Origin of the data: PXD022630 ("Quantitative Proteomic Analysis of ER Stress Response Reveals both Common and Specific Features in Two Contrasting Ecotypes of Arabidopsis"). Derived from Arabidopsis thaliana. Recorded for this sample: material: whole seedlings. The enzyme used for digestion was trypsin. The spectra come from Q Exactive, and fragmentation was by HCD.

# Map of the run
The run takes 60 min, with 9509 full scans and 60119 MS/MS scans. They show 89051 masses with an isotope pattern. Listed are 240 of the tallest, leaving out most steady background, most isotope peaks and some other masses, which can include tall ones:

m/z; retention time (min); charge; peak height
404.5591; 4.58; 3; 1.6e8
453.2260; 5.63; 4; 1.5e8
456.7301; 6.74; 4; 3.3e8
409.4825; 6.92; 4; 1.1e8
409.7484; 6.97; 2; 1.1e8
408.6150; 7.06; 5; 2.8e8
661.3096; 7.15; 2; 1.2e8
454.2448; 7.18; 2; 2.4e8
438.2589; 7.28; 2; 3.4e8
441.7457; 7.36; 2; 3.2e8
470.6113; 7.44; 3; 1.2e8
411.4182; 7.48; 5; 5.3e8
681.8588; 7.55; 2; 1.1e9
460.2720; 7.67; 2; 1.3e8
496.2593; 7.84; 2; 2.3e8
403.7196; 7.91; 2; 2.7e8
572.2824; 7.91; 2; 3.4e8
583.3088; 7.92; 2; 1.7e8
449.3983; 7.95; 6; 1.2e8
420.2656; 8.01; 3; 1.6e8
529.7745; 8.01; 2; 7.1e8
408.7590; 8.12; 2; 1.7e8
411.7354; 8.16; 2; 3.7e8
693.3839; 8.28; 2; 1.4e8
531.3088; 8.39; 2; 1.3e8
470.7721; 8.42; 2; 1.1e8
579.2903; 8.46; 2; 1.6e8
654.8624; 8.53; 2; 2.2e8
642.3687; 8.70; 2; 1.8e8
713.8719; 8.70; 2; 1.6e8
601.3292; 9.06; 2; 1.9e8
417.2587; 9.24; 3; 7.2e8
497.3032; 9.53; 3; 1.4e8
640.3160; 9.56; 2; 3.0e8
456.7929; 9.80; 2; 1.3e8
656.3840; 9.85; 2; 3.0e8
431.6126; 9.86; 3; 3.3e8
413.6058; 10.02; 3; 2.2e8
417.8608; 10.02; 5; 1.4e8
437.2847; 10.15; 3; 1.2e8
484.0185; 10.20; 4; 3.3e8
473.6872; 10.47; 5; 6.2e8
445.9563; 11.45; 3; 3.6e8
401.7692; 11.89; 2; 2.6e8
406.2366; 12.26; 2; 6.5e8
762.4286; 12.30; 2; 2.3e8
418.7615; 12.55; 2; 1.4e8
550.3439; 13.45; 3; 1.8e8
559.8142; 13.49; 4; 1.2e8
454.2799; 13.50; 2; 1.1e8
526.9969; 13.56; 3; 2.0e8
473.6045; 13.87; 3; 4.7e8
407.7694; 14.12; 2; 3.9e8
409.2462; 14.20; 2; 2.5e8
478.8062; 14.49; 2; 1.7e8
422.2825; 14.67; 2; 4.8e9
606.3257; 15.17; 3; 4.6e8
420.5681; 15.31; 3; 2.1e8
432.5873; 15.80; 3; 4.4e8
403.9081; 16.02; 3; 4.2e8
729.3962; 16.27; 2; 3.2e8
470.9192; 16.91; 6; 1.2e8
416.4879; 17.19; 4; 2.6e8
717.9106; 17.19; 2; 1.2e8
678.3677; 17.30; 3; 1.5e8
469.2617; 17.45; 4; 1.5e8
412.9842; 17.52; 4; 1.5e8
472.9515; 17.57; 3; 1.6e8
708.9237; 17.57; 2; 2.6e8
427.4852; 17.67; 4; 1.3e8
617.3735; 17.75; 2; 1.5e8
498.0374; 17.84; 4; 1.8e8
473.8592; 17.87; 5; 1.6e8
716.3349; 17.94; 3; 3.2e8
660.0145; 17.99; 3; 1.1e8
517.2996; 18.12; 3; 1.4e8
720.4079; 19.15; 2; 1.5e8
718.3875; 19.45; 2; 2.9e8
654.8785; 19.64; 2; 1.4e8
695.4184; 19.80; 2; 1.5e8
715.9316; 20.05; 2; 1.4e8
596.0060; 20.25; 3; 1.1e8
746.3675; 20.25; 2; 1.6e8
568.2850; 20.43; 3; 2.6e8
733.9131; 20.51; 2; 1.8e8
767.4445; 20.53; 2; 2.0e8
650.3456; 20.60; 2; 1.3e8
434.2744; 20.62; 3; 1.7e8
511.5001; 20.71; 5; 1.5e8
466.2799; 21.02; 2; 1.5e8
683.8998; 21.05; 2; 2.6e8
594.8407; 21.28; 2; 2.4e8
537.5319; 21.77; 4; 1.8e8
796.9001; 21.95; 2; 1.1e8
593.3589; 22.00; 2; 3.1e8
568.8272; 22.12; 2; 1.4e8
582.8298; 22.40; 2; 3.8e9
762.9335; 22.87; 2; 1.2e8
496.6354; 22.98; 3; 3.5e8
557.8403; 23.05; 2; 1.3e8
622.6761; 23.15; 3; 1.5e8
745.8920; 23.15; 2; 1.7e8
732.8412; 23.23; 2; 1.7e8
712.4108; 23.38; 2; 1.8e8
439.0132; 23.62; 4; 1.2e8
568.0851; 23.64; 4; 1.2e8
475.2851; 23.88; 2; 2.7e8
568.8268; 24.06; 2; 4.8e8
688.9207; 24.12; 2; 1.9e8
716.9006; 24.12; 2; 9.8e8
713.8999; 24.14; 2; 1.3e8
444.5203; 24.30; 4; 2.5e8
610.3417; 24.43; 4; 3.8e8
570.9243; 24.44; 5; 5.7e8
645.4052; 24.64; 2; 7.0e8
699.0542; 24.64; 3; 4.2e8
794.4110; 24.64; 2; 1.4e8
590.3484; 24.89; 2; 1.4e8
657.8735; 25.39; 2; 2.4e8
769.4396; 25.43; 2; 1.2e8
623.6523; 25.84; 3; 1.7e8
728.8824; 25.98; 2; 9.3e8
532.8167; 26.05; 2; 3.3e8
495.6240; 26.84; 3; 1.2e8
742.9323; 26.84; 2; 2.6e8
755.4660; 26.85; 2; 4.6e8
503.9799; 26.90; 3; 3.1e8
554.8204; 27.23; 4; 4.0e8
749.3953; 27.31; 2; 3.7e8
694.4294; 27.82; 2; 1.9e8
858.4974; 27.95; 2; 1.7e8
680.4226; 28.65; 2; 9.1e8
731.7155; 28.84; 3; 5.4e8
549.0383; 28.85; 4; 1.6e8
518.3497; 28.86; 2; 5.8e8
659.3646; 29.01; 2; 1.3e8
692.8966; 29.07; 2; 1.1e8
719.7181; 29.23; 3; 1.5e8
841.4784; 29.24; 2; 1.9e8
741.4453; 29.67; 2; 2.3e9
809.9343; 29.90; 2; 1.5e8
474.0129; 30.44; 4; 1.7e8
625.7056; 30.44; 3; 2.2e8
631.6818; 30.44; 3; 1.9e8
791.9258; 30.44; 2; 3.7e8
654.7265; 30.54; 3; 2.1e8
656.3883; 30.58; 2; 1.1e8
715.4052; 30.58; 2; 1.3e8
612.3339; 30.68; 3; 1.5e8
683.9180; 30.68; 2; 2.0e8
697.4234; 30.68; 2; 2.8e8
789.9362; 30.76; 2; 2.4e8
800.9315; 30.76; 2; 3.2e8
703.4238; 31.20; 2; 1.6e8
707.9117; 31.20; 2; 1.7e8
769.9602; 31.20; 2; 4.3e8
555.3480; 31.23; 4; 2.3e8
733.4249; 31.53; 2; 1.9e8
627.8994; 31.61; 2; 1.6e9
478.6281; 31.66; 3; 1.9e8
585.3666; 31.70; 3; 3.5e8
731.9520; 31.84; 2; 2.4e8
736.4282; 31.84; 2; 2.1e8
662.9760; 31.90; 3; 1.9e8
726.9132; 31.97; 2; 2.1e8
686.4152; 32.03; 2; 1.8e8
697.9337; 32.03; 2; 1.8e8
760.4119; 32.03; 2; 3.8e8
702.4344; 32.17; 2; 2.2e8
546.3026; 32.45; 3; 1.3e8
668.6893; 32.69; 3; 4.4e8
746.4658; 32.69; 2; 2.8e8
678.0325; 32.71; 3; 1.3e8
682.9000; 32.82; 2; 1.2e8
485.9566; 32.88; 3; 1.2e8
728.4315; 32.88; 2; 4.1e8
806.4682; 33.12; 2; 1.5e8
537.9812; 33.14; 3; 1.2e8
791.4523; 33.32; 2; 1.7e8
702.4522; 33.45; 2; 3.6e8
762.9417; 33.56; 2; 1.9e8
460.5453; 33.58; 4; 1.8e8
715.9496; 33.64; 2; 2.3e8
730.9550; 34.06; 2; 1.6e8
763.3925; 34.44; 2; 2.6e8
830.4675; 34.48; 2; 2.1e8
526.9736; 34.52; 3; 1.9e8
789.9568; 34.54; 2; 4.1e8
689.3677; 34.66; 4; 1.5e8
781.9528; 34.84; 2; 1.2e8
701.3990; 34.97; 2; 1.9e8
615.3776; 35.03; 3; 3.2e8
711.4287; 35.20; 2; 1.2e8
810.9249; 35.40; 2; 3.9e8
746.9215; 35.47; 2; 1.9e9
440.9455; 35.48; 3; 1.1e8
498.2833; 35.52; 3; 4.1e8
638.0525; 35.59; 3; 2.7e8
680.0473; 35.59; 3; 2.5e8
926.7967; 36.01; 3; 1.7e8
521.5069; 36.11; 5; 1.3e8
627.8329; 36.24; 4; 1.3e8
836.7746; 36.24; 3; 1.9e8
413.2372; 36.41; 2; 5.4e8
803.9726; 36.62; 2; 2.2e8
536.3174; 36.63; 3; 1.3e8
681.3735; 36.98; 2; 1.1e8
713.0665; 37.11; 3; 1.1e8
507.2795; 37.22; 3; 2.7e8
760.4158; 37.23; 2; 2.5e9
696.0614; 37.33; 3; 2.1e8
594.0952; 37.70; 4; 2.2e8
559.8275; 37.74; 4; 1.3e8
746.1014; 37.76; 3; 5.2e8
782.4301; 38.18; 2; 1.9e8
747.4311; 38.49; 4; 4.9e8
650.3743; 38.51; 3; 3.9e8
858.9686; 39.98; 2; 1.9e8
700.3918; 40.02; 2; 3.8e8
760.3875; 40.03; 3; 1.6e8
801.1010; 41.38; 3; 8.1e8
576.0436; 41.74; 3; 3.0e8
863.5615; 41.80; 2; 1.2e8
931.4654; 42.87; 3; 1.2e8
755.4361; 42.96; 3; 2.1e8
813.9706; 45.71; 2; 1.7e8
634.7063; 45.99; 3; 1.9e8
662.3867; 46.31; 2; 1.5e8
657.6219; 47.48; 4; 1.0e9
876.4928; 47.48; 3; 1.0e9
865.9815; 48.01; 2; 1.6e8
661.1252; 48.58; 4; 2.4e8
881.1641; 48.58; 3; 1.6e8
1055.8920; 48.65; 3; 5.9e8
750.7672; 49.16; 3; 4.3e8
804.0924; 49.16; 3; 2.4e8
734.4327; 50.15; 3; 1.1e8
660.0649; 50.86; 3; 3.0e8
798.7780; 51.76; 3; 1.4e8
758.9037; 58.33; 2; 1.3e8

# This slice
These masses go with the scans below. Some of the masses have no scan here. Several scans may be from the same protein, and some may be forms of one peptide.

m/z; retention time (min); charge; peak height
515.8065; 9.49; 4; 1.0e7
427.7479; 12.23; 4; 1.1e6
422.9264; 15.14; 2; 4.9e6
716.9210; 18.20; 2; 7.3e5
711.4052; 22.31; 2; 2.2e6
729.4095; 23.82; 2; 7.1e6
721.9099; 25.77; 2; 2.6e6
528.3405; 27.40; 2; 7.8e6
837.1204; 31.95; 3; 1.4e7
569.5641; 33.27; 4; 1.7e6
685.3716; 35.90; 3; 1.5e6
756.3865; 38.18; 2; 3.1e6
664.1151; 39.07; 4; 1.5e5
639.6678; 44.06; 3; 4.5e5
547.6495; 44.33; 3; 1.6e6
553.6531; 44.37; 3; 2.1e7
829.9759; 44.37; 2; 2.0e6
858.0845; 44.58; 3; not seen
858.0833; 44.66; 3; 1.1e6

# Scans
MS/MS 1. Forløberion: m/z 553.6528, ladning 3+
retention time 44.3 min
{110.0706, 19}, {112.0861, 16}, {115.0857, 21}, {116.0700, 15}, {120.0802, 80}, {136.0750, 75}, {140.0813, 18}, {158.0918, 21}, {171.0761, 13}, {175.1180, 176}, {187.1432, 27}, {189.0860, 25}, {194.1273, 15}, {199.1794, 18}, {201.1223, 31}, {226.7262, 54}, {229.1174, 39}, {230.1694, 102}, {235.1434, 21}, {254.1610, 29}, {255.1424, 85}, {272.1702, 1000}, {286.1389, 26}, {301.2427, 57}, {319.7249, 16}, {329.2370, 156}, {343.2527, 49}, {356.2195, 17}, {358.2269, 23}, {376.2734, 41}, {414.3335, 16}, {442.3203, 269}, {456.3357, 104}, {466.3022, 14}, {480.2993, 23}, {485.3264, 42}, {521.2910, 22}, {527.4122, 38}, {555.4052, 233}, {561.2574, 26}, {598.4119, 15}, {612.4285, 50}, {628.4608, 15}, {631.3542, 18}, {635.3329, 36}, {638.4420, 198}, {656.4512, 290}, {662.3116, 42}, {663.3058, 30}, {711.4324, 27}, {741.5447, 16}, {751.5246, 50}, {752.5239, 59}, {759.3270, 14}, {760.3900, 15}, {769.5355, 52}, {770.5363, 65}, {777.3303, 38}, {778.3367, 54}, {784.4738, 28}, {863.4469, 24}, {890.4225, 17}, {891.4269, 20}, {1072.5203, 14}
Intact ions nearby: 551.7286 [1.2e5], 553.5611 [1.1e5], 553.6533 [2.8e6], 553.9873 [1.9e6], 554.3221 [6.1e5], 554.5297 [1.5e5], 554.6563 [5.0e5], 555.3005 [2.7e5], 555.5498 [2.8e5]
Top candidate: [TMT6plex]-VLLTILDTSSDPR - 0.99
Peak identities:
* 112.09 = R-NH3 immonium
* 158.09 = y1-NH3
* 171.08 = internal TS-H2O
* 175.12 = y1
* 189.09 = internal TS
* 201.12 = internal LD-CO
* 229.12 = internal LD
* 230.17 = cleaved tag
* 254.16 = y2-H2O
* 255.14 = y2-NH3
* 272.17 = y2
* 301.24 = a1
* 329.24 = b1
* 442.32 = b2
* 527.41 = a3
* 555.41 = b3
* 561.26 = y5
* 628.46 = a4
* 638.44 = b4-H2O
* 656.45 = b4
* 662.31 = y6
* 663.31 = y6 M+1
* 741.54 = a5
* 751.52 = b5-H2O
* 759.33 = y7-H2O
* 769.54 = b5
* 777.33 = y7
* 890.42 = y8

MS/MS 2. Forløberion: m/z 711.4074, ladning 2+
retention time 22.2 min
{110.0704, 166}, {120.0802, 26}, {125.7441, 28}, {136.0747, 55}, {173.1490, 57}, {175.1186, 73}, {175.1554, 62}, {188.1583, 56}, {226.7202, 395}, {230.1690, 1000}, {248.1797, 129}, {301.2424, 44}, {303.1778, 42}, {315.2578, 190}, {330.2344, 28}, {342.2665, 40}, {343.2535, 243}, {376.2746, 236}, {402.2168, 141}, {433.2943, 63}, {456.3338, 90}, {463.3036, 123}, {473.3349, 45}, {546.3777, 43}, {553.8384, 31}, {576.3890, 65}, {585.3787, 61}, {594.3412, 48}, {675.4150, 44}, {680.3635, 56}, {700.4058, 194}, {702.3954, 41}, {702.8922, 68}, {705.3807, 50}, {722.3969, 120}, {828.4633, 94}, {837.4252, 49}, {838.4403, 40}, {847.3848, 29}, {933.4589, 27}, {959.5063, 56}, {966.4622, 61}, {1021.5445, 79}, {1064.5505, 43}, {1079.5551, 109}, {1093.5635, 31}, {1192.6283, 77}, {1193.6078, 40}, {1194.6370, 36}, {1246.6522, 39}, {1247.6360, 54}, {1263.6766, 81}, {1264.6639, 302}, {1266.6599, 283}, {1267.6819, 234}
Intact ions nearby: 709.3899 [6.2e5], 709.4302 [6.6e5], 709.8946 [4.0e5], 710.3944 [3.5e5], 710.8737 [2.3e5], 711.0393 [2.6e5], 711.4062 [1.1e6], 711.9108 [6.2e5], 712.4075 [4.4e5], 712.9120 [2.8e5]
Top candidate: [TMT6plex]-ILEDQMSK[TMT6plex] - 0.99
Peak identities:
* 230.17 = cleaved tag
* 315.26 = a1
* 343.25 = b1
* 376.27 = y1
* 456.33 = b2
* 463.30 = y2
* 585.38 = b3
* 594.34 = y3
* 700.41 = b4
* 702.40 = prec-H2O²⁺
* 702.89 = prec-NH3²⁺
* 705.38 = y4-NH3
* 722.40 = y4
* 828.46 = b5
* 837.43 = y5
* 838.44 = y5 M+1
* 959.51 = b6
* 966.46 = y6
* 1079.56 = y7

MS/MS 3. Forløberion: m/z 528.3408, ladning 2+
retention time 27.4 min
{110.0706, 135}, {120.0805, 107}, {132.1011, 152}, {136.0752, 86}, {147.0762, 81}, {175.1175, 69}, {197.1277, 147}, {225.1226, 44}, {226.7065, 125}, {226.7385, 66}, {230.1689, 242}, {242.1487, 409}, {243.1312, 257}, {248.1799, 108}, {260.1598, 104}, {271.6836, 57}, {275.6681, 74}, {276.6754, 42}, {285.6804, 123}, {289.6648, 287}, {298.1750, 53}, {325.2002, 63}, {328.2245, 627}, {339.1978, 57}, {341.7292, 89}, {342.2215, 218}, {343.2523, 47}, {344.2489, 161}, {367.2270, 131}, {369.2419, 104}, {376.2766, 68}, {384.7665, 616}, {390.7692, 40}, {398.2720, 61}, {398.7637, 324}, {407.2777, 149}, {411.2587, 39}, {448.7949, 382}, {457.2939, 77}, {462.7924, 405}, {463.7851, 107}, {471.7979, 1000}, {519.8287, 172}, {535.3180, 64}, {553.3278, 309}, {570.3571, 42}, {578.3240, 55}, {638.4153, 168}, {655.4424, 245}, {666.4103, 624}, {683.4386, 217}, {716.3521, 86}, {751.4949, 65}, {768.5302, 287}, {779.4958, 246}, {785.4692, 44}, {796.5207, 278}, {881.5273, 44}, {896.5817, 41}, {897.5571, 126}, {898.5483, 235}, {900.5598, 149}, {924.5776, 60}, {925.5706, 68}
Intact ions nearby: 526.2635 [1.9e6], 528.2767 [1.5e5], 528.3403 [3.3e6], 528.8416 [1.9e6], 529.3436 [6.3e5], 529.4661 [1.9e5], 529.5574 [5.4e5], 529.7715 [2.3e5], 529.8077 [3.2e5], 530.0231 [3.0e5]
Top candidate: [TMT6plex]-RPSLLQL - 0.95
Peak identities:
* 132.10 = y1
* 230.17 = cleaved tag
* 242.15 = y2-H2O
* 243.13 = y2-NH3
* 260.16 = y2
* 298.18 = internal PSL
* 342.22 = b4²⁺
* 398.76 = b5²⁺
* 411.26 = internal PSLL
* 462.79 = b6²⁺
* 519.83 = prec-NH3²⁺
* 553.33 = b3-NH3
* 570.36 = b3
* 655.44 = a4
* 666.41 = b4-NH3
* 683.44 = b4
* 768.53 = a5
* 779.50 = b5-NH3
* 796.52 = b5
* 896.58 = a6
* 924.58 = b6
* 925.57 = b6 M+1

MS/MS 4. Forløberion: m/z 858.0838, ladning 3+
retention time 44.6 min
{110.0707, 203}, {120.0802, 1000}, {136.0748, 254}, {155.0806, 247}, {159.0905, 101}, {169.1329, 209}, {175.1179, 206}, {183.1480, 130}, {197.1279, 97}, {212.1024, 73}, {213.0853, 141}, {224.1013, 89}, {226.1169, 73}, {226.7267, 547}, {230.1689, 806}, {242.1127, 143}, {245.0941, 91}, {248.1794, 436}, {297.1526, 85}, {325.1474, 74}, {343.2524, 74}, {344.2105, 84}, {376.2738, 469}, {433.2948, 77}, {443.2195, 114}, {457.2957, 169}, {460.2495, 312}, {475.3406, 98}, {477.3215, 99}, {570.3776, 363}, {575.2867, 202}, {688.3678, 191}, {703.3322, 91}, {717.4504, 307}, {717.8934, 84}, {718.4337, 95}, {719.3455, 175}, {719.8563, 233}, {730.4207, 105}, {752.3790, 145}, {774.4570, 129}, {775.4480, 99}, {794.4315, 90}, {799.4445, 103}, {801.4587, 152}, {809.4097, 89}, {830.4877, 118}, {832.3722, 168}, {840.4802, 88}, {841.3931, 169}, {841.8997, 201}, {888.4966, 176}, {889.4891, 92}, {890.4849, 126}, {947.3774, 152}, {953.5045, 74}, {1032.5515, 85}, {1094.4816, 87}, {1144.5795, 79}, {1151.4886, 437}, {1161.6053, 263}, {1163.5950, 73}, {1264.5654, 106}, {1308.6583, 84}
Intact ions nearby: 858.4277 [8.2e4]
Top candidate: [TMT6plex]-NLLFGNSGEFLGFDENEPTSR - 0.99
Peak identities:
* 120.08 = F immonium
* 175.12 = y1
* 230.17 = cleaved tag
* 344.21 = b1
* 443.22 = y4-NH3
* 457.30 = b2
* 460.25 = y4
* 570.38 = b3
* 703.33 = y6
* 717.45 = b4
* 774.46 = b5
* 775.45 = b5 M+1
* 832.37 = y7
* 888.50 = b6
* 889.49 = b6 M+1
* 1032.55 = b8
* 1094.48 = y9
* 1144.58 = b9-NH3
* 1151.49 = y10
* 1161.61 = b9
* 1264.57 = y11
* 1308.66 = b10

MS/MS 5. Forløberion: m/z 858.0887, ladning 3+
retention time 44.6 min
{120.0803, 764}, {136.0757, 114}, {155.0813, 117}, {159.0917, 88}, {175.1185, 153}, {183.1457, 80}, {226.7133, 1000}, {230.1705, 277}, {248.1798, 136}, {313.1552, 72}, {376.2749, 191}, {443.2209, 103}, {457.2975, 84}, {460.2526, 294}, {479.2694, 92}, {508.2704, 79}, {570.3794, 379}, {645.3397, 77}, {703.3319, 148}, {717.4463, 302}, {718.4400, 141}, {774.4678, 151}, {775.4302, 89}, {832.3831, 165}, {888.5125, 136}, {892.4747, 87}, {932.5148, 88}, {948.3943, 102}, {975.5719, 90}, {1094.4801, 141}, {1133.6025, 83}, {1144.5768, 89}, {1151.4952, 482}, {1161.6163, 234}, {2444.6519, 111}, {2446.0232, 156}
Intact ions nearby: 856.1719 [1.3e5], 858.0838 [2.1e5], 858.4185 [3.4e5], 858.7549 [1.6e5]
The same precursor as scan 4 and at about the same time. Recurring here: that scan's b6, b9, y1, y4, y6, y7, y9 and y10.
Top candidate: [TMT6plex]-NLLFGNSGEFLGFDENEPTSR - 0.99
Peak identities:
* 120.08 = F immonium
* 175.12 = y1
* 230.17 = cleaved tag
* 443.22 = y4-NH3
* 457.30 = b2
* 460.25 = y4
* 570.38 = b3
* 703.33 = y6
* 717.45 = b4
* 718.44 = b4 M+1
* 774.47 = b5
* 832.38 = y7
* 888.51 = b6
* 1094.48 = y9
* 1133.60 = a9
* 1144.58 = b9-NH3
* 1151.50 = y10
* 1161.62 = b9

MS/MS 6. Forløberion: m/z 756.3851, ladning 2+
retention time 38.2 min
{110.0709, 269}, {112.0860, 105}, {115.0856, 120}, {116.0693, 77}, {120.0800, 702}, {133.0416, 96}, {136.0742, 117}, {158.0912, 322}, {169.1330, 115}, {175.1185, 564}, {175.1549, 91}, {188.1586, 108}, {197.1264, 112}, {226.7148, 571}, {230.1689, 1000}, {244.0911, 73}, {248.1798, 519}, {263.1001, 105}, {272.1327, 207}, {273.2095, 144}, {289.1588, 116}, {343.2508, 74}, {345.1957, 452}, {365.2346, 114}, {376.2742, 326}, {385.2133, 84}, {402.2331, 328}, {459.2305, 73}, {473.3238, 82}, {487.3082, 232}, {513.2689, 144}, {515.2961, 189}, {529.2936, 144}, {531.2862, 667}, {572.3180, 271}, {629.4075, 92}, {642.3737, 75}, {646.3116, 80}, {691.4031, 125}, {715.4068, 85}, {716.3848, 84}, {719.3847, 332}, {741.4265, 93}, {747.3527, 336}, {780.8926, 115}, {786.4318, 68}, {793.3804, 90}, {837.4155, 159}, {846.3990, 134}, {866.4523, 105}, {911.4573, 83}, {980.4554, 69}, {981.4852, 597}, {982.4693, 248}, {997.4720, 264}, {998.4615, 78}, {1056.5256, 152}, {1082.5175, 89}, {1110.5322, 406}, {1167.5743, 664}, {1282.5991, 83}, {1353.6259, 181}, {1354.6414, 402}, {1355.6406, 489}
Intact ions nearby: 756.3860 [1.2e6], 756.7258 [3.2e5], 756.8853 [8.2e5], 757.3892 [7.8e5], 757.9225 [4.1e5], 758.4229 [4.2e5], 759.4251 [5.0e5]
Top candidate: [TMT6plex]-DGLGFFDELGGR - 0.99
Peak identities:
* 112.09 = R-NH3 immonium
* 120.08 = F immonium
* 158.09 = y1-NH3
* 175.12 = y1
* 230.17 = cleaved tag
* 263.10 = internal FD
* 272.13 = y3-NH3
* 289.16 = y3
* 345.20 = b1
* 385.21 = y4-NH3
* 487.31 = a3
* 513.27 = y5-H2O
* 515.30 = b3
* 531.29 = y5
* 572.32 = b4
* 646.31 = y6
* 691.40 = a5
* 719.38 = b5
* 793.38 = y7
* 866.45 = b6
* 980.46 = y9-NH3
* 981.49 = b7
* 997.47 = y9
* 998.46 = y9 M+1
* 1082.52 = a8
* 1110.53 = b8
* 1167.57 = y11

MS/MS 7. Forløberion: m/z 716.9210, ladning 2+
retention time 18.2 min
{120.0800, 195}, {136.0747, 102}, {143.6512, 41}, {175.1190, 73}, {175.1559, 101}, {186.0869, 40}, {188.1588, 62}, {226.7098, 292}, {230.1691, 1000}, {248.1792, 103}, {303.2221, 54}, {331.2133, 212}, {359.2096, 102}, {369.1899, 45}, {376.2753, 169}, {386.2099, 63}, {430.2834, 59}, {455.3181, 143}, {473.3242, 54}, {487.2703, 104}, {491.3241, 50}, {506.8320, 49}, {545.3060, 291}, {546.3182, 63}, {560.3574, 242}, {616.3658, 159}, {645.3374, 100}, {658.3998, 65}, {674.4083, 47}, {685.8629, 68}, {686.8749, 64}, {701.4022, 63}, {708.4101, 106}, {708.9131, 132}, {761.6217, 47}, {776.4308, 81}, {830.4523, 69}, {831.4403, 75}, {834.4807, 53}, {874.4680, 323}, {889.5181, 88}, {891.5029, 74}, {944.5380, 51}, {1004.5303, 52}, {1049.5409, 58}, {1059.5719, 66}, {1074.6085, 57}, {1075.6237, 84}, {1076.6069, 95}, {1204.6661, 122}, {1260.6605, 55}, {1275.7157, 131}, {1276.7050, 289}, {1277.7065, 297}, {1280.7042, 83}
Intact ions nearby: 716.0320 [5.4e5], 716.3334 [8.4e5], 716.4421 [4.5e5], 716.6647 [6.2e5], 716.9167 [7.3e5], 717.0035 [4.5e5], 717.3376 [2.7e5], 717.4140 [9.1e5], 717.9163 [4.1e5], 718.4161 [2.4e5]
Top candidate: no peptide assigned

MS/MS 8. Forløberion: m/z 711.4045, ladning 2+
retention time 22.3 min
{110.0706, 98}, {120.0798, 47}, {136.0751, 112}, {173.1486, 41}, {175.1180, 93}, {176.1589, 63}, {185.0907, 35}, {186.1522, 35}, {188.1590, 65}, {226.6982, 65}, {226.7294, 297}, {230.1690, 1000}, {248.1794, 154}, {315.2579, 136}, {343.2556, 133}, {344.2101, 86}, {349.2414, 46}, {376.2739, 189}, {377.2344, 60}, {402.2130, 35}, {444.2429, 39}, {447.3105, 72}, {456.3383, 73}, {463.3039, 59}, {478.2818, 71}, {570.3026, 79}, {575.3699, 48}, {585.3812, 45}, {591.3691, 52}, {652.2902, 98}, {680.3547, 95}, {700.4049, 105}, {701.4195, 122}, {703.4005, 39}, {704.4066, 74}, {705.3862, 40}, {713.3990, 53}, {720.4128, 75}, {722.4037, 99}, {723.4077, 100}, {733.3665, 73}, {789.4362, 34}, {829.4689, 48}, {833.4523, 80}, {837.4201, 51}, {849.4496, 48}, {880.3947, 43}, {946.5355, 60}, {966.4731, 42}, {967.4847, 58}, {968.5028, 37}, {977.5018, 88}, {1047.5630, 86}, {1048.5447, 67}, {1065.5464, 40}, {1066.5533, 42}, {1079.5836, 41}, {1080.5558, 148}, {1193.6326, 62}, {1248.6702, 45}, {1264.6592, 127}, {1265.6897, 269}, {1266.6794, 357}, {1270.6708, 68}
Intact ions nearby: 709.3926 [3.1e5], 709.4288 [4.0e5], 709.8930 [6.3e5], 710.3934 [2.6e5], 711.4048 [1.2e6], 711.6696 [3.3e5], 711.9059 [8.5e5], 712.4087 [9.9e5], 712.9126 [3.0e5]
The same precursor as scan 2 and at about the same time. Shared peaks include scan 2's b2, b3, b4, y1, y2, y4, y5 and y6.
Top candidate: [TMT6plex]-ILEDQMSK[TMT6plex] - 0.99
Peak identities:
* 230.17 = cleaved tag
* 315.26 = a1
* 343.26 = b1
* 376.27 = y1
* 456.34 = b2
* 463.30 = y2
* 585.38 = b3
* 700.40 = b4
* 704.41 = y4-H2O
* 705.39 = y4-NH3
* 722.40 = y4
* 837.42 = y5
* 966.47 = y6

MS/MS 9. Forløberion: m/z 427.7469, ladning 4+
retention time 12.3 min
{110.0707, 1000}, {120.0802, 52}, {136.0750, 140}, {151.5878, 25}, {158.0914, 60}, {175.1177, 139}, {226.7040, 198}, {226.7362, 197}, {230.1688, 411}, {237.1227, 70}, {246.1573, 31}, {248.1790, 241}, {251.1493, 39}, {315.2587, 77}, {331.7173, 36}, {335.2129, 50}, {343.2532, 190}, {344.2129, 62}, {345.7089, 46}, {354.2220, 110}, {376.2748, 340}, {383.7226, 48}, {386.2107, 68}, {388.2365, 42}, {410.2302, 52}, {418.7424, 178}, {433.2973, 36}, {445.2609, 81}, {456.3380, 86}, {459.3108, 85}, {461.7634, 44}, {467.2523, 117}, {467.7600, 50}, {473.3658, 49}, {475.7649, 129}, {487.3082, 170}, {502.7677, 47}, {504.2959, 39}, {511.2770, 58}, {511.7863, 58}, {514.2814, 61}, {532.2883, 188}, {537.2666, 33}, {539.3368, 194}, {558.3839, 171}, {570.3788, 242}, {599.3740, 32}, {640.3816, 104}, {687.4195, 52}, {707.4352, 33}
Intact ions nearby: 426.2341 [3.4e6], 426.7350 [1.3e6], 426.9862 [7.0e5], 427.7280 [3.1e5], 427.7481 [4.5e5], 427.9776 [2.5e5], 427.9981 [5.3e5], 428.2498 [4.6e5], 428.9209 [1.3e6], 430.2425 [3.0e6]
Top candidate: [TMT6plex]-LINHENAEVT[Dehydrated]K[TMT6plex] - 0.90
Peak identities:
* 110.07 = H immonium
* 230.17 = cleaved tag
* 315.26 = a1
* 335.21 = y4-H2O²⁺
* 343.25 = b1
* 344.21 = y4²⁺
* 345.71 = b4-NH3²⁺
* 354.22 = b4²⁺
* 376.27 = y1
* 410.23 = b5-NH3²⁺
* 418.74 = b5²⁺
* 456.34 = b2
* 459.31 = y2
* 467.25 = b6-NH3²⁺
* 467.76 = b6-NH3²⁺ M+1
* 475.76 = b6²⁺
* 502.77 = b7-NH3²⁺
* 511.28 = b7²⁺
* 511.79 = b7²⁺ M+1
* 558.38 = y3
* 570.38 = b3
* 687.42 = y4
* 707.44 = b4

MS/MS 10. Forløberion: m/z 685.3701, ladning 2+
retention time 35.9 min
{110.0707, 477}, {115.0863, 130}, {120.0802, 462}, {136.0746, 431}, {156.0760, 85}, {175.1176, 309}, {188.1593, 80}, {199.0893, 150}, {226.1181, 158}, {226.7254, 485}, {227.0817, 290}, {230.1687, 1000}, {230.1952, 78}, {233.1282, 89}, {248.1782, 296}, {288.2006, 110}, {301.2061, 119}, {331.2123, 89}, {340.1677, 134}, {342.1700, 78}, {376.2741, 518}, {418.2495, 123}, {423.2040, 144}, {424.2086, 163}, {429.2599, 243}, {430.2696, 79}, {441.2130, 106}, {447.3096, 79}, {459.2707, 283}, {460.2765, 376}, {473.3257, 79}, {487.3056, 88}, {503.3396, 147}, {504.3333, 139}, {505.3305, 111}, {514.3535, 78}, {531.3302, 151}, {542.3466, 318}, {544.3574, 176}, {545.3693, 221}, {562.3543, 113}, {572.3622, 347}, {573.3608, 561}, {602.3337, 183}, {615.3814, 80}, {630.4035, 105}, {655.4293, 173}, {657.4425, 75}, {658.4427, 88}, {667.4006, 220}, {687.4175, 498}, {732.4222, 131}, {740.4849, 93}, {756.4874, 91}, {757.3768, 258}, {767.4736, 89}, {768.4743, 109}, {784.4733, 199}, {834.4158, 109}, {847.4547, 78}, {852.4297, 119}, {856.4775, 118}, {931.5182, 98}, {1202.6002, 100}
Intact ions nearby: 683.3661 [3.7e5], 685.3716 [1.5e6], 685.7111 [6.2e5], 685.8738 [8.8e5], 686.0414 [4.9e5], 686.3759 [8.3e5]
Top candidate: no reliable match

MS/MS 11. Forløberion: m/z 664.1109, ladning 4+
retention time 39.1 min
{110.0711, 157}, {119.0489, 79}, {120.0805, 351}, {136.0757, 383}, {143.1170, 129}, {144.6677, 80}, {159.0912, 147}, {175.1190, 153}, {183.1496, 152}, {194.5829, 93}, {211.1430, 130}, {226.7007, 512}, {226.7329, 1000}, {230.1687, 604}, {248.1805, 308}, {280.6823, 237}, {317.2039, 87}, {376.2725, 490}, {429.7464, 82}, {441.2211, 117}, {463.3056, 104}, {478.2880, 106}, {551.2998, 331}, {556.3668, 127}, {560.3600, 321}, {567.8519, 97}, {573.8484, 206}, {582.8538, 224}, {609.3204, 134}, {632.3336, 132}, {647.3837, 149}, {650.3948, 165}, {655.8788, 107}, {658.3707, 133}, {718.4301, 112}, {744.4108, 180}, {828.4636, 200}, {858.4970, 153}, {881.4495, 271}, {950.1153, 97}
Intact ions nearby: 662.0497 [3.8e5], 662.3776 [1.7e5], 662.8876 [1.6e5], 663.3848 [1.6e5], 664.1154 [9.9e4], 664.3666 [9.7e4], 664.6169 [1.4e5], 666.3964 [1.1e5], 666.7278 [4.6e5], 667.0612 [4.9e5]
Top candidate: [TMT6plex]-TFMSQGLVNNQPLLYASPSK[TMT6plex] - 0.90
Peak identities:
* 120.08 = F immonium
* 136.08 = Y immonium
* 230.17 = cleaved tag
* 280.68 = y3²⁺
* 376.27 = y1
* 463.31 = y2
* 478.29 = b2
* 560.36 = y3
* 609.32 = b3
* 647.38 = y4
* 658.37 = y10-NH3²⁺
* 718.43 = y5
* 881.45 = b6

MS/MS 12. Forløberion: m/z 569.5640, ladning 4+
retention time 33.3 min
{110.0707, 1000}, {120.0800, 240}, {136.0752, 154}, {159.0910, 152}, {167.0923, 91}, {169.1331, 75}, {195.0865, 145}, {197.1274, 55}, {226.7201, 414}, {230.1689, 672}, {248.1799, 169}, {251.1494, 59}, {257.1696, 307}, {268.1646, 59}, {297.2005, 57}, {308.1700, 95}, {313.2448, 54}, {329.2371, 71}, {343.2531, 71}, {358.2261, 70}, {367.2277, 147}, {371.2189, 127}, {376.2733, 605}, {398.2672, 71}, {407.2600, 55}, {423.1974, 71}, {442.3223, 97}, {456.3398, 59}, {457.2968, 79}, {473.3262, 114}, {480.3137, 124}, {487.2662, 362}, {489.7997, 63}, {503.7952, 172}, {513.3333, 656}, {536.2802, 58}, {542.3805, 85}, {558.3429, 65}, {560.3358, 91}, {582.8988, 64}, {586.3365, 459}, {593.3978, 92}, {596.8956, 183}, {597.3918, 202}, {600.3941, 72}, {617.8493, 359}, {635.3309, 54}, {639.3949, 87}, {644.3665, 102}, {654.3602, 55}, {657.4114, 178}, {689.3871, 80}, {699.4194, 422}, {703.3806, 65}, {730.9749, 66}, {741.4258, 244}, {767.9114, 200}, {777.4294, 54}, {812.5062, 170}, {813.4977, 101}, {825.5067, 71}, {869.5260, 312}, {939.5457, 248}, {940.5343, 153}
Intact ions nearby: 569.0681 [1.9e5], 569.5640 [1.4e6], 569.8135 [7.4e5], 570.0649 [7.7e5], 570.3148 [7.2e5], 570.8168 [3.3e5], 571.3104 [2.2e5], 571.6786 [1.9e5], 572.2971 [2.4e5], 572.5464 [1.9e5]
Top candidate: [TMT6plex]-QEVLLGHLDWNPMHK[TMT6plex] - 0.99
Peak identities:
* 110.07 = H immonium
* 159.09 = W immonium
* 167.09 = internal GH-CO
* 195.09 = internal GH
* 230.17 = cleaved tag
* 251.15 = internal HL
* 257.17 = y2²⁺
* 308.17 = internal LGH
* 358.23 = b1
* 371.22 = y4²⁺
* 376.27 = y1
* 423.20 = internal GHLD
* 487.27 = b2
* 503.80 = b7²⁺
* 513.33 = y2
* 558.34 = a3
* 560.34 = b8²⁺
* 586.34 = b3
* 617.85 = b9²⁺
* 635.33 = y8²⁺
* 644.37 = y3
* 699.42 = b4
* 741.43 = y4
* 767.91 = b11²⁺
* 812.51 = b5
* 813.50 = b5 M+1
* 869.53 = b6

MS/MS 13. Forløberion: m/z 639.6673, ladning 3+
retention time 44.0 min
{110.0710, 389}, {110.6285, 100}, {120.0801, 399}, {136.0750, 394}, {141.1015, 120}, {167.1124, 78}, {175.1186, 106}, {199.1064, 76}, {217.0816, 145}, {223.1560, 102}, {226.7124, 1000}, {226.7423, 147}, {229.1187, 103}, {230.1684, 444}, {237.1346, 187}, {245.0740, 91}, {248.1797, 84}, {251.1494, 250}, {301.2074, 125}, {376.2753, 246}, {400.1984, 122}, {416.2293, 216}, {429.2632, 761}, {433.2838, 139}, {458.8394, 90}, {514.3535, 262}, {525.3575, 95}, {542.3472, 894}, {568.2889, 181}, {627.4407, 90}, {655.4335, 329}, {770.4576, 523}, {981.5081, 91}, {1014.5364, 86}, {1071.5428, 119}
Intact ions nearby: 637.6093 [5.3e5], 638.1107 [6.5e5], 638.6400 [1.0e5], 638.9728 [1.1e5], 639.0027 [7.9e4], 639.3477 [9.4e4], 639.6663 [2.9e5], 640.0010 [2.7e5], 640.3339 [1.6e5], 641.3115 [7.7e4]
Top candidate: [TMT6plex]-AQLLDEDGPAYVHLF - 0.99
Peak identities:
* 110.07 = H immonium
* 120.08 = F immonium
* 136.08 = Y immonium
* 217.08 = internal DE-CO
* 223.16 = internal HL-CO
* 229.12 = internal LD
* 230.17 = cleaved tag
* 237.13 = internal VH
* 245.07 = internal DE
* 251.15 = internal HL
* 301.21 = b1
* 400.20 = internal YVH
* 416.23 = y3
* 429.26 = b2
* 514.35 = a3
* 542.35 = b3
* 568.29 = internal PAYVH
* 627.44 = a4
* 655.43 = b4
* 770.46 = b5
* 1014.54 = b7
* 1071.54 = b8

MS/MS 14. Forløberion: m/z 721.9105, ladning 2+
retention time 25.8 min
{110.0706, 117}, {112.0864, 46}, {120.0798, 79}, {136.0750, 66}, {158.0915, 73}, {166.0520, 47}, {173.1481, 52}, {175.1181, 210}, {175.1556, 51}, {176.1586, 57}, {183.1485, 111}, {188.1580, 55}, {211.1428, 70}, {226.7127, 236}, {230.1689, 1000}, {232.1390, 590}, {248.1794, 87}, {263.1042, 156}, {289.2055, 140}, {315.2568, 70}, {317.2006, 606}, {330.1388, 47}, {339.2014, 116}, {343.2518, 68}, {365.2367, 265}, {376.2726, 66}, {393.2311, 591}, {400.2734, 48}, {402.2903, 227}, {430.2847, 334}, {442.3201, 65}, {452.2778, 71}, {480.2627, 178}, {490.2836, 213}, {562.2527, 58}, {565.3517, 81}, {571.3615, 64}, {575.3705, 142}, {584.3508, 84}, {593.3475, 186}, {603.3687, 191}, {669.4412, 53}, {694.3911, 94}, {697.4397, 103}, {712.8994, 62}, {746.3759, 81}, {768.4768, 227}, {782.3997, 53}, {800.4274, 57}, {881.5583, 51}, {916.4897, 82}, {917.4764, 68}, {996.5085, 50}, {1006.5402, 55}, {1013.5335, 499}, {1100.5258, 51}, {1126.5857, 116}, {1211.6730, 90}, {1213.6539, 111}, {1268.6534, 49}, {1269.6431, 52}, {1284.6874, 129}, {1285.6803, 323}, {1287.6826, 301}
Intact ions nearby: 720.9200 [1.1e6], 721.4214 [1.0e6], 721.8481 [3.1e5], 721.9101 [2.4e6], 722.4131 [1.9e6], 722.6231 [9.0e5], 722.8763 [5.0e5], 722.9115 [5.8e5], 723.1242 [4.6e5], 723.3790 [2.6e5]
Top candidate: [TMT6plex]-SLPGLAISQDGR - 0.99
Peak identities:
* 112.09 = R-NH3 immonium
* 158.09 = y1-NH3
* 175.12 = y1
* 230.17 = cleaved tag
* 232.14 = y2
* 289.21 = a1
* 317.20 = b1
* 330.14 = y3-NH3
* 339.20 = internal PGLA
* 402.29 = a2
* 430.28 = b2
* 452.28 = internal PGLAI
* 562.25 = y5
* 584.35 = b4
* 669.44 = a5
* 697.44 = b5
* 712.90 = prec-H2O²⁺
* 746.38 = y7
* 768.48 = b6
* 881.56 = b7
* 916.49 = y9
* 996.51 = y10-NH3
* 1013.53 = y10
* 1211.67 = b10

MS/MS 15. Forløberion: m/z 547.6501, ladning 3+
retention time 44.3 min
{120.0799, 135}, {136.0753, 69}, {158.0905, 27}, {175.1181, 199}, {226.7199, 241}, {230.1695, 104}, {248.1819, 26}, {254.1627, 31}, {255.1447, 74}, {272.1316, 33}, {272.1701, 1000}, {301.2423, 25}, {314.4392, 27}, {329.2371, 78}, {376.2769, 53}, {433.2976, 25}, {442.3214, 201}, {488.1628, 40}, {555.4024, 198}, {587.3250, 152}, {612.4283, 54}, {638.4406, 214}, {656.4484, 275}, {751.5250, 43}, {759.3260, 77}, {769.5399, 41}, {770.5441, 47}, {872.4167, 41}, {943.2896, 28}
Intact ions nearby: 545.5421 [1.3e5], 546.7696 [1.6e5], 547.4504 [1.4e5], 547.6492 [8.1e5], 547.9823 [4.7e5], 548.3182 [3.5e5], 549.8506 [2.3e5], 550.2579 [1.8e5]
Top candidate: [TMT6plex]-VLLTILDT[Dehydrated]SSDPR - 0.30; else [TMT6plex]-VLLTILDTSS[Dehydrated]DPR - 0.20; else [TMT6plex]-VLLTILDTS[Dehydrated]SDPR - 0.15; else [TMT6plex]-VLLTILDTSSD[Dehydrated]PR - 0.10
Positional isomers that this scan does not fully resolve.
Peak identities for the first candidate:
* 158.09 = y1-NH3
* 175.12 = y1
* 230.17 = cleaved tag
* 254.16 = y2-H2O
* 255.14 = y2-NH3
* 272.13 = y5-H2O²⁺
* 272.17 = y2
* 301.24 = a1
* 329.24 = b1
* 442.32 = b2
* 555.40 = b3
* 638.44 = b4-H2O
* 656.45 = b4
* 751.53 = b5-H2O
* 759.33 = y7
* 769.54 = b5
* 872.42 = y8

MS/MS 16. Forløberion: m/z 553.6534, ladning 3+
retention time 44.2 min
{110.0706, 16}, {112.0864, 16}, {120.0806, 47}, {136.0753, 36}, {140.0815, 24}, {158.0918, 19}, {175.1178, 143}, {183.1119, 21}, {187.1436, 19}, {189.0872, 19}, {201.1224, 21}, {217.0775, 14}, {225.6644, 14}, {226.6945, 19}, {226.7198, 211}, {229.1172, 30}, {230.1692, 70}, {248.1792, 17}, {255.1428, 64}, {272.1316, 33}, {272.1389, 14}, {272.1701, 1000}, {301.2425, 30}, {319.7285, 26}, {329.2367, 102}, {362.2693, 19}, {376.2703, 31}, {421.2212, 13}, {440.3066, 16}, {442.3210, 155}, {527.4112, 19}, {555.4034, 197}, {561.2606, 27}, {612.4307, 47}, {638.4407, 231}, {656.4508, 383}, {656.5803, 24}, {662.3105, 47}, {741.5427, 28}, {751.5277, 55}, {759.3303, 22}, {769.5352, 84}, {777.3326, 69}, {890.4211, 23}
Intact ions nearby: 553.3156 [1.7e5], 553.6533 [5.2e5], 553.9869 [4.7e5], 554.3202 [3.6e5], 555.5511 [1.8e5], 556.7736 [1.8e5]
The same precursor as scan 1 and at about the same time. Shared peaks include that scan's b4, b5, y1, y2, y5, y6, y7 and y8.
Top candidate: [TMT6plex]-VLLTILDTSSDPR - 0.99
Peak identities:
* 112.09 = R-NH3 immonium
* 158.09 = y1-NH3
* 175.12 = y1
* 189.09 = internal TS
* 201.12 = internal LD-CO
* 217.08 = internal DT
* 229.12 = internal LD
* 230.17 = cleaved tag
* 255.14 = y2-NH3
* 272.13 = y5-H2O²⁺
* 272.17 = y2
* 301.24 = a1
* 329.24 = b1
* 442.32 = b2
* 527.41 = a3
* 555.40 = b3
* 561.26 = y5
* 638.44 = b4-H2O
* 656.45 = b4
* 662.31 = y6
* 741.54 = a5
* 751.53 = b5-H2O
* 769.54 = b5
* 777.33 = y7
* 890.42 = y8

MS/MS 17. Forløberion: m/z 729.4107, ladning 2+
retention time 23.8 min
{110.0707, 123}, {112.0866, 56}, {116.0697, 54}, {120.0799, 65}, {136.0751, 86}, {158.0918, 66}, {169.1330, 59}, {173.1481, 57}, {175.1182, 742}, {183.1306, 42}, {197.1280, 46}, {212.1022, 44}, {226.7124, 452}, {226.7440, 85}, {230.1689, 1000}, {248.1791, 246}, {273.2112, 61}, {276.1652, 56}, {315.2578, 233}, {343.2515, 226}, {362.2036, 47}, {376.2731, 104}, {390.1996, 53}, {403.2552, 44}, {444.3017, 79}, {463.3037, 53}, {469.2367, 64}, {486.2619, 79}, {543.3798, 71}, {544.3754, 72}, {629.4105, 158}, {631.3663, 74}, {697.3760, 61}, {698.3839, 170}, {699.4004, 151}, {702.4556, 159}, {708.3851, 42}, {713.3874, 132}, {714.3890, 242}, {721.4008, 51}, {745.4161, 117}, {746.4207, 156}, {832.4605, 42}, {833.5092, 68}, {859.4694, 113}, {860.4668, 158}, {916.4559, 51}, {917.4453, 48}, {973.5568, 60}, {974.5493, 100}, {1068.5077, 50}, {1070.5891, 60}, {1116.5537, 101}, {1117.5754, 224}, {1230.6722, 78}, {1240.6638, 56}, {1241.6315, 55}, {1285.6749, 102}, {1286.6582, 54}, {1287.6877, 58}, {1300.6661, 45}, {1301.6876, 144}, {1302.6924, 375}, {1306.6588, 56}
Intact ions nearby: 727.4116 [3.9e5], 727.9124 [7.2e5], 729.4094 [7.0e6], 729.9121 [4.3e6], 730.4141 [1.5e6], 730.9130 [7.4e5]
Top candidate: [TMT6plex]-ITVSDNLPVDR - 0.99
Peak identities:
* 112.09 = R-NH3 immonium
* 158.09 = y1-NH3
* 175.12 = y1
* 230.17 = cleaved tag
* 315.26 = a1
* 343.25 = b1
* 444.30 = b2
* 469.24 = y4-NH3
* 486.26 = y4
* 543.38 = b3
* 713.39 = y6
* 745.42 = b5
* 859.47 = b6

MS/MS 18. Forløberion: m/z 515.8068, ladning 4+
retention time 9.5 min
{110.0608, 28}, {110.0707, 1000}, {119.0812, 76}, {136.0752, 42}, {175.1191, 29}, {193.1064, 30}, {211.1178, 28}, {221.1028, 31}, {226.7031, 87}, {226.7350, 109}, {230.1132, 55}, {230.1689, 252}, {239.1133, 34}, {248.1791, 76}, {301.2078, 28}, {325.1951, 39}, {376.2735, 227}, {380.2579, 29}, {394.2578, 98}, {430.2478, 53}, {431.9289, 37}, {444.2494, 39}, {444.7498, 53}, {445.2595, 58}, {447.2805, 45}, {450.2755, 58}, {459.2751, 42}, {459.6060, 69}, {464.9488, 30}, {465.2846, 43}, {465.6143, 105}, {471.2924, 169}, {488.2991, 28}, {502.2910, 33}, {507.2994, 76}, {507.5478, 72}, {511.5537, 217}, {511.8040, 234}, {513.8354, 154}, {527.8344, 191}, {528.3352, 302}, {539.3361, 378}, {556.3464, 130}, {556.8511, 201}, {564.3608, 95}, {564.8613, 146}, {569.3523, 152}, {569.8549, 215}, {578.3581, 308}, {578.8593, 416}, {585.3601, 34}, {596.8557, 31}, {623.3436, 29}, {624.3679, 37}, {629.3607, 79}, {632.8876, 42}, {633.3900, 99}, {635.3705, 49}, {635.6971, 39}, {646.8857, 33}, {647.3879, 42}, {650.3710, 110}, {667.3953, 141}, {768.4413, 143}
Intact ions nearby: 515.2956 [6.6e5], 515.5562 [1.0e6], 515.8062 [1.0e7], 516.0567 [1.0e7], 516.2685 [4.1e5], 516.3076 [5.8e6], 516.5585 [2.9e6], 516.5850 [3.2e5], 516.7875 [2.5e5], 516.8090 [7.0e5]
Top candidate: [TMT6plex]-AEK[TMT6plex]PGLTHTQYK[TMT6plex] - 0.99
Peak identities:
* 110.07 = H immonium
* 136.08 = Y immonium
* 211.12 = internal TH-CO
* 221.10 = internal TH-H2O
* 230.11 = internal TQ
* 230.17 = cleaved tag
* 239.11 = internal TH
* 301.21 = b1
* 376.27 = y1
* 394.26 = b3²⁺
* 430.25 = b2
* 444.25 = y5-H2O²⁺
* 471.29 = b5²⁺
* 511.55 = prec-NH3⁴⁺
* 511.80 = prec-NH3⁴⁺ M+1
* 527.83 = b6²⁺
* 539.34 = y2
* 569.35 = b7-H2O²⁺
* 569.85 = b7-H2O²⁺ M+1
* 578.36 = b7²⁺
* 578.86 = b7²⁺ M+1
* 646.89 = b8²⁺
* 647.39 = b8²⁺ M+1
* 650.37 = y3-NH3
* 667.40 = y3
* 768.44 = y4

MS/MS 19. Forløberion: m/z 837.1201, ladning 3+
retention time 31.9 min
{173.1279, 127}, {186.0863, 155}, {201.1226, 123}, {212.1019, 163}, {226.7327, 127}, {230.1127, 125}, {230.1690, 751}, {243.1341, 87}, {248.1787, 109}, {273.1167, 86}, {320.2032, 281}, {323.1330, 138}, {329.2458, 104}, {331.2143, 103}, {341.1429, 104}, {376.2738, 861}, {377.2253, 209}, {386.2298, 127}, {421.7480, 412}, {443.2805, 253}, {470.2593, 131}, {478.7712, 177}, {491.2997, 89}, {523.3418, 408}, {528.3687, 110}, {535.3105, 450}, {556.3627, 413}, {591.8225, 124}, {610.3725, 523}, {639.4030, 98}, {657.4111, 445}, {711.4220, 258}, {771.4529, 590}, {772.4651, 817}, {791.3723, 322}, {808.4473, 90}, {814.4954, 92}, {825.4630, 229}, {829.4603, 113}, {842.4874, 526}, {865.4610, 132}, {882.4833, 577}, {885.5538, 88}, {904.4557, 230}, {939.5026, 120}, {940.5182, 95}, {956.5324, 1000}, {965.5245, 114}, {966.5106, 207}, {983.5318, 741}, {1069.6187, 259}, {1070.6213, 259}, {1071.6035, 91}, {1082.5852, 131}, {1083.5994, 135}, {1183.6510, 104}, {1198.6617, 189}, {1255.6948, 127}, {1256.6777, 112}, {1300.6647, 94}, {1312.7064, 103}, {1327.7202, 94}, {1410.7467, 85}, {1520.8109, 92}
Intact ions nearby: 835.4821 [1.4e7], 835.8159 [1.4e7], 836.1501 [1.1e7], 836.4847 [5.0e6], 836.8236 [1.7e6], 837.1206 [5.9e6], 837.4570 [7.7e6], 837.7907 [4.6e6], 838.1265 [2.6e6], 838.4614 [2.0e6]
Top candidate: [TMT6plex]-VNLTNANLEGATVTGNTSFK[TMT6plex] - 0.99
Peak identities:
* 173.13 = internal TV-CO
* 186.09 = internal NA
* 201.12 = internal TV
* 212.10 = internal GAT-H2O
* 230.11 = internal GAT
* 230.17 = cleaved tag
* 243.13 = internal LE
* 273.12 = internal TGN
* 376.27 = y1
* 443.28 = b2
* 523.34 = y2
* 528.37 = a3
* 556.36 = b3
* 610.37 = y3
* 639.40 = b4-H2O
* 657.41 = b4
* 711.42 = y4
* 771.45 = b5
* 814.50 = a6
* 825.46 = y5
* 842.49 = b6
* 865.46 = y6-NH3
* 882.48 = y6
* 939.50 = b7-NH3
* 940.52 = b7-NH3 M+1
* 956.53 = b7
* 965.52 = y7-H2O
* 966.51 = y7-NH3
* 983.53 = y7
* 1069.62 = b8
* 1070.62 = b8 M+1
* 1183.65 = y9
* 1198.66 = b9
* 1410.75 = b12-NH3

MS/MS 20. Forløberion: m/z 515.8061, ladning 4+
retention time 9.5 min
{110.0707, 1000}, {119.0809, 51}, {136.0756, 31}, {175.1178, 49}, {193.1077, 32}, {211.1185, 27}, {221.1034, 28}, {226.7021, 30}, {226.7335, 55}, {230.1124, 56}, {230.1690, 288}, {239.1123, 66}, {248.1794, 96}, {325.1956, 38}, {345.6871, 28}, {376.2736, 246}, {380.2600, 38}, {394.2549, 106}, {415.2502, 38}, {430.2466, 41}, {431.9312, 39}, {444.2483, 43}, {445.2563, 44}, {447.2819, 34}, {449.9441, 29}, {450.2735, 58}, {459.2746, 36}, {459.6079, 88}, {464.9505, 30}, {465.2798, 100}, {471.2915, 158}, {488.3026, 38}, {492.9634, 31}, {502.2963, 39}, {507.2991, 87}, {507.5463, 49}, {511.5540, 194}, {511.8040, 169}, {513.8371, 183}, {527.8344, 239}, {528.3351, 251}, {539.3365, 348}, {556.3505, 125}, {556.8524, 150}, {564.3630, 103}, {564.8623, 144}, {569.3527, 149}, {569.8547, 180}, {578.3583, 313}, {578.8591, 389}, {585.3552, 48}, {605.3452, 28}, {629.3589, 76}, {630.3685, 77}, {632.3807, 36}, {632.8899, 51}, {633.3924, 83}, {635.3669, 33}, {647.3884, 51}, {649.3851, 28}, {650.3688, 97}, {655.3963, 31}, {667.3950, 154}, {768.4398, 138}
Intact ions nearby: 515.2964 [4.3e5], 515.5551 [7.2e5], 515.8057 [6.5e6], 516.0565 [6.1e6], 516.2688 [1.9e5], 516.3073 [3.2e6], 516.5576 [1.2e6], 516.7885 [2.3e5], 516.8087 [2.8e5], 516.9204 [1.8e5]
The same precursor as scan 18 and at about the same time. Shared peaks include scan 18's b3²⁺, b5²⁺, b6²⁺, b7²⁺, y1, y2, y3 and y4.
Top candidate: [TMT6plex]-AEK[TMT6plex]PGLTHTQYK[TMT6plex] - 0.99
Peak identities:
* 110.07 = H immonium
* 136.08 = Y immonium
* 211.12 = internal TH-CO
* 221.10 = internal TH-H2O
* 230.11 = internal TQ
* 230.17 = cleaved tag
* 239.11 = internal TH
* 376.27 = y1
* 394.25 = b3²⁺
* 430.25 = b2
* 444.25 = y5-H2O²⁺
* 465.28 = b9³⁺
* 471.29 = b5²⁺
* 511.55 = prec-NH3⁴⁺
* 511.80 = prec-NH3⁴⁺ M+1
* 527.83 = b6²⁺
* 528.34 = b6²⁺ M+1
* 539.34 = y2
* 569.35 = b7-H2O²⁺
* 569.85 = b7-H2O²⁺ M+1
* 578.36 = b7²⁺
* 578.86 = b7²⁺ M+1
* 649.39 = y3-H2O
* 650.37 = y3-NH3
* 667.40 = y3
* 768.44 = y4

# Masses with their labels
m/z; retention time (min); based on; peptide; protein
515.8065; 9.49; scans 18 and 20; [TMT6plex]-AEK[TMT6plex]PGLTHTQYK[TMT6plex]; Coiled-coil domain-containing protein (A0A178WLE6)
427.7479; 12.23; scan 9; [TMT6plex]-LINHENAEVT[Dehydrated]K[TMT6plex]; VHA-H
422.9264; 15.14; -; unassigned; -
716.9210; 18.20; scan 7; unassigned; -
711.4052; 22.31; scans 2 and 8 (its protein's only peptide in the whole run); [TMT6plex]-ILEDQMSK[TMT6plex]; EMB2768 (rests on one peptide)
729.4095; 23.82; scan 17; [TMT6plex]-ITVSDNLPVDR; Coiled-coil domain-containing protein (A0A178WLE6)
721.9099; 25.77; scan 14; [TMT6plex]-SLPGLAISQDGR; T24P13.14 (Q9LQX6)
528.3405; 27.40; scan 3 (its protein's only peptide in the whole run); [TMT6plex]-RPSLLQL; VIP2 (rests on one peptide)
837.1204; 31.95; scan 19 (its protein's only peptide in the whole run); [TMT6plex]-VNLTNANLEGATVTGNTSFK[TMT6plex]; At2g44920 (rests on one peptide)
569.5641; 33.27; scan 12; [TMT6plex]-QEVLLGHLDWNPMHK[TMT6plex]; VHA-H
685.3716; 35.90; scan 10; unassigned; -
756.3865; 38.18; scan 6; [TMT6plex]-DGLGFFDELGGR; T24P13.14 (Q9LQX6)
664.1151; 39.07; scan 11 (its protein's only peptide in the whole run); [TMT6plex]-TFMSQGLVNNQPLLYASPSK[TMT6plex]; Elongator complex protein 4 (A0A178VA83) (rests on one peptide)
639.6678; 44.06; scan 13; [TMT6plex]-AQLLDEDGPAYVHLF; VHA-H
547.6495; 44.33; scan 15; [TMT6plex]-VLLTILDT[Dehydrated]SSDPR (only a guess); VHA-H, if the peptide is right
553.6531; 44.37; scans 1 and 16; [TMT6plex]-VLLTILDTSSDPR; VHA-H
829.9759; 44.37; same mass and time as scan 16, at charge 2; [TMT6plex]-VLLTILDTSSDPR; VHA-H
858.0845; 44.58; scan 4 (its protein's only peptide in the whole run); [TMT6plex]-NLLFGNSGEFLGFDENEPTSR; PSP (rests on one peptide)
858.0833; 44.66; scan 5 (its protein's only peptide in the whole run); [TMT6plex]-NLLFGNSGEFLGFDENEPTSR; PSP (rests on one peptide)

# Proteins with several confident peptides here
- Scans 1, 9, 12, 13 and 16: 4 peptides of V-type proton ATPase subunit H (VHA-H, Q9LX65). These scans cover residues 47-61, 327-341, 363-375 and 410-420 of its 441 residues. Scan 15 may belong here too.
- Scans 6 and 14: 2 peptides of T24P13.14 (Q9LQX6). These scans cover residues 224-235 and 318-329 of its 969 residues.
- Scans 17, 18 and 20: 2 peptides of Coiled-coil domain-containing protein (AXX17_At1g16980, A0A178WLE6). These scans cover residues 165-175 and 198-209 of its 234 residues.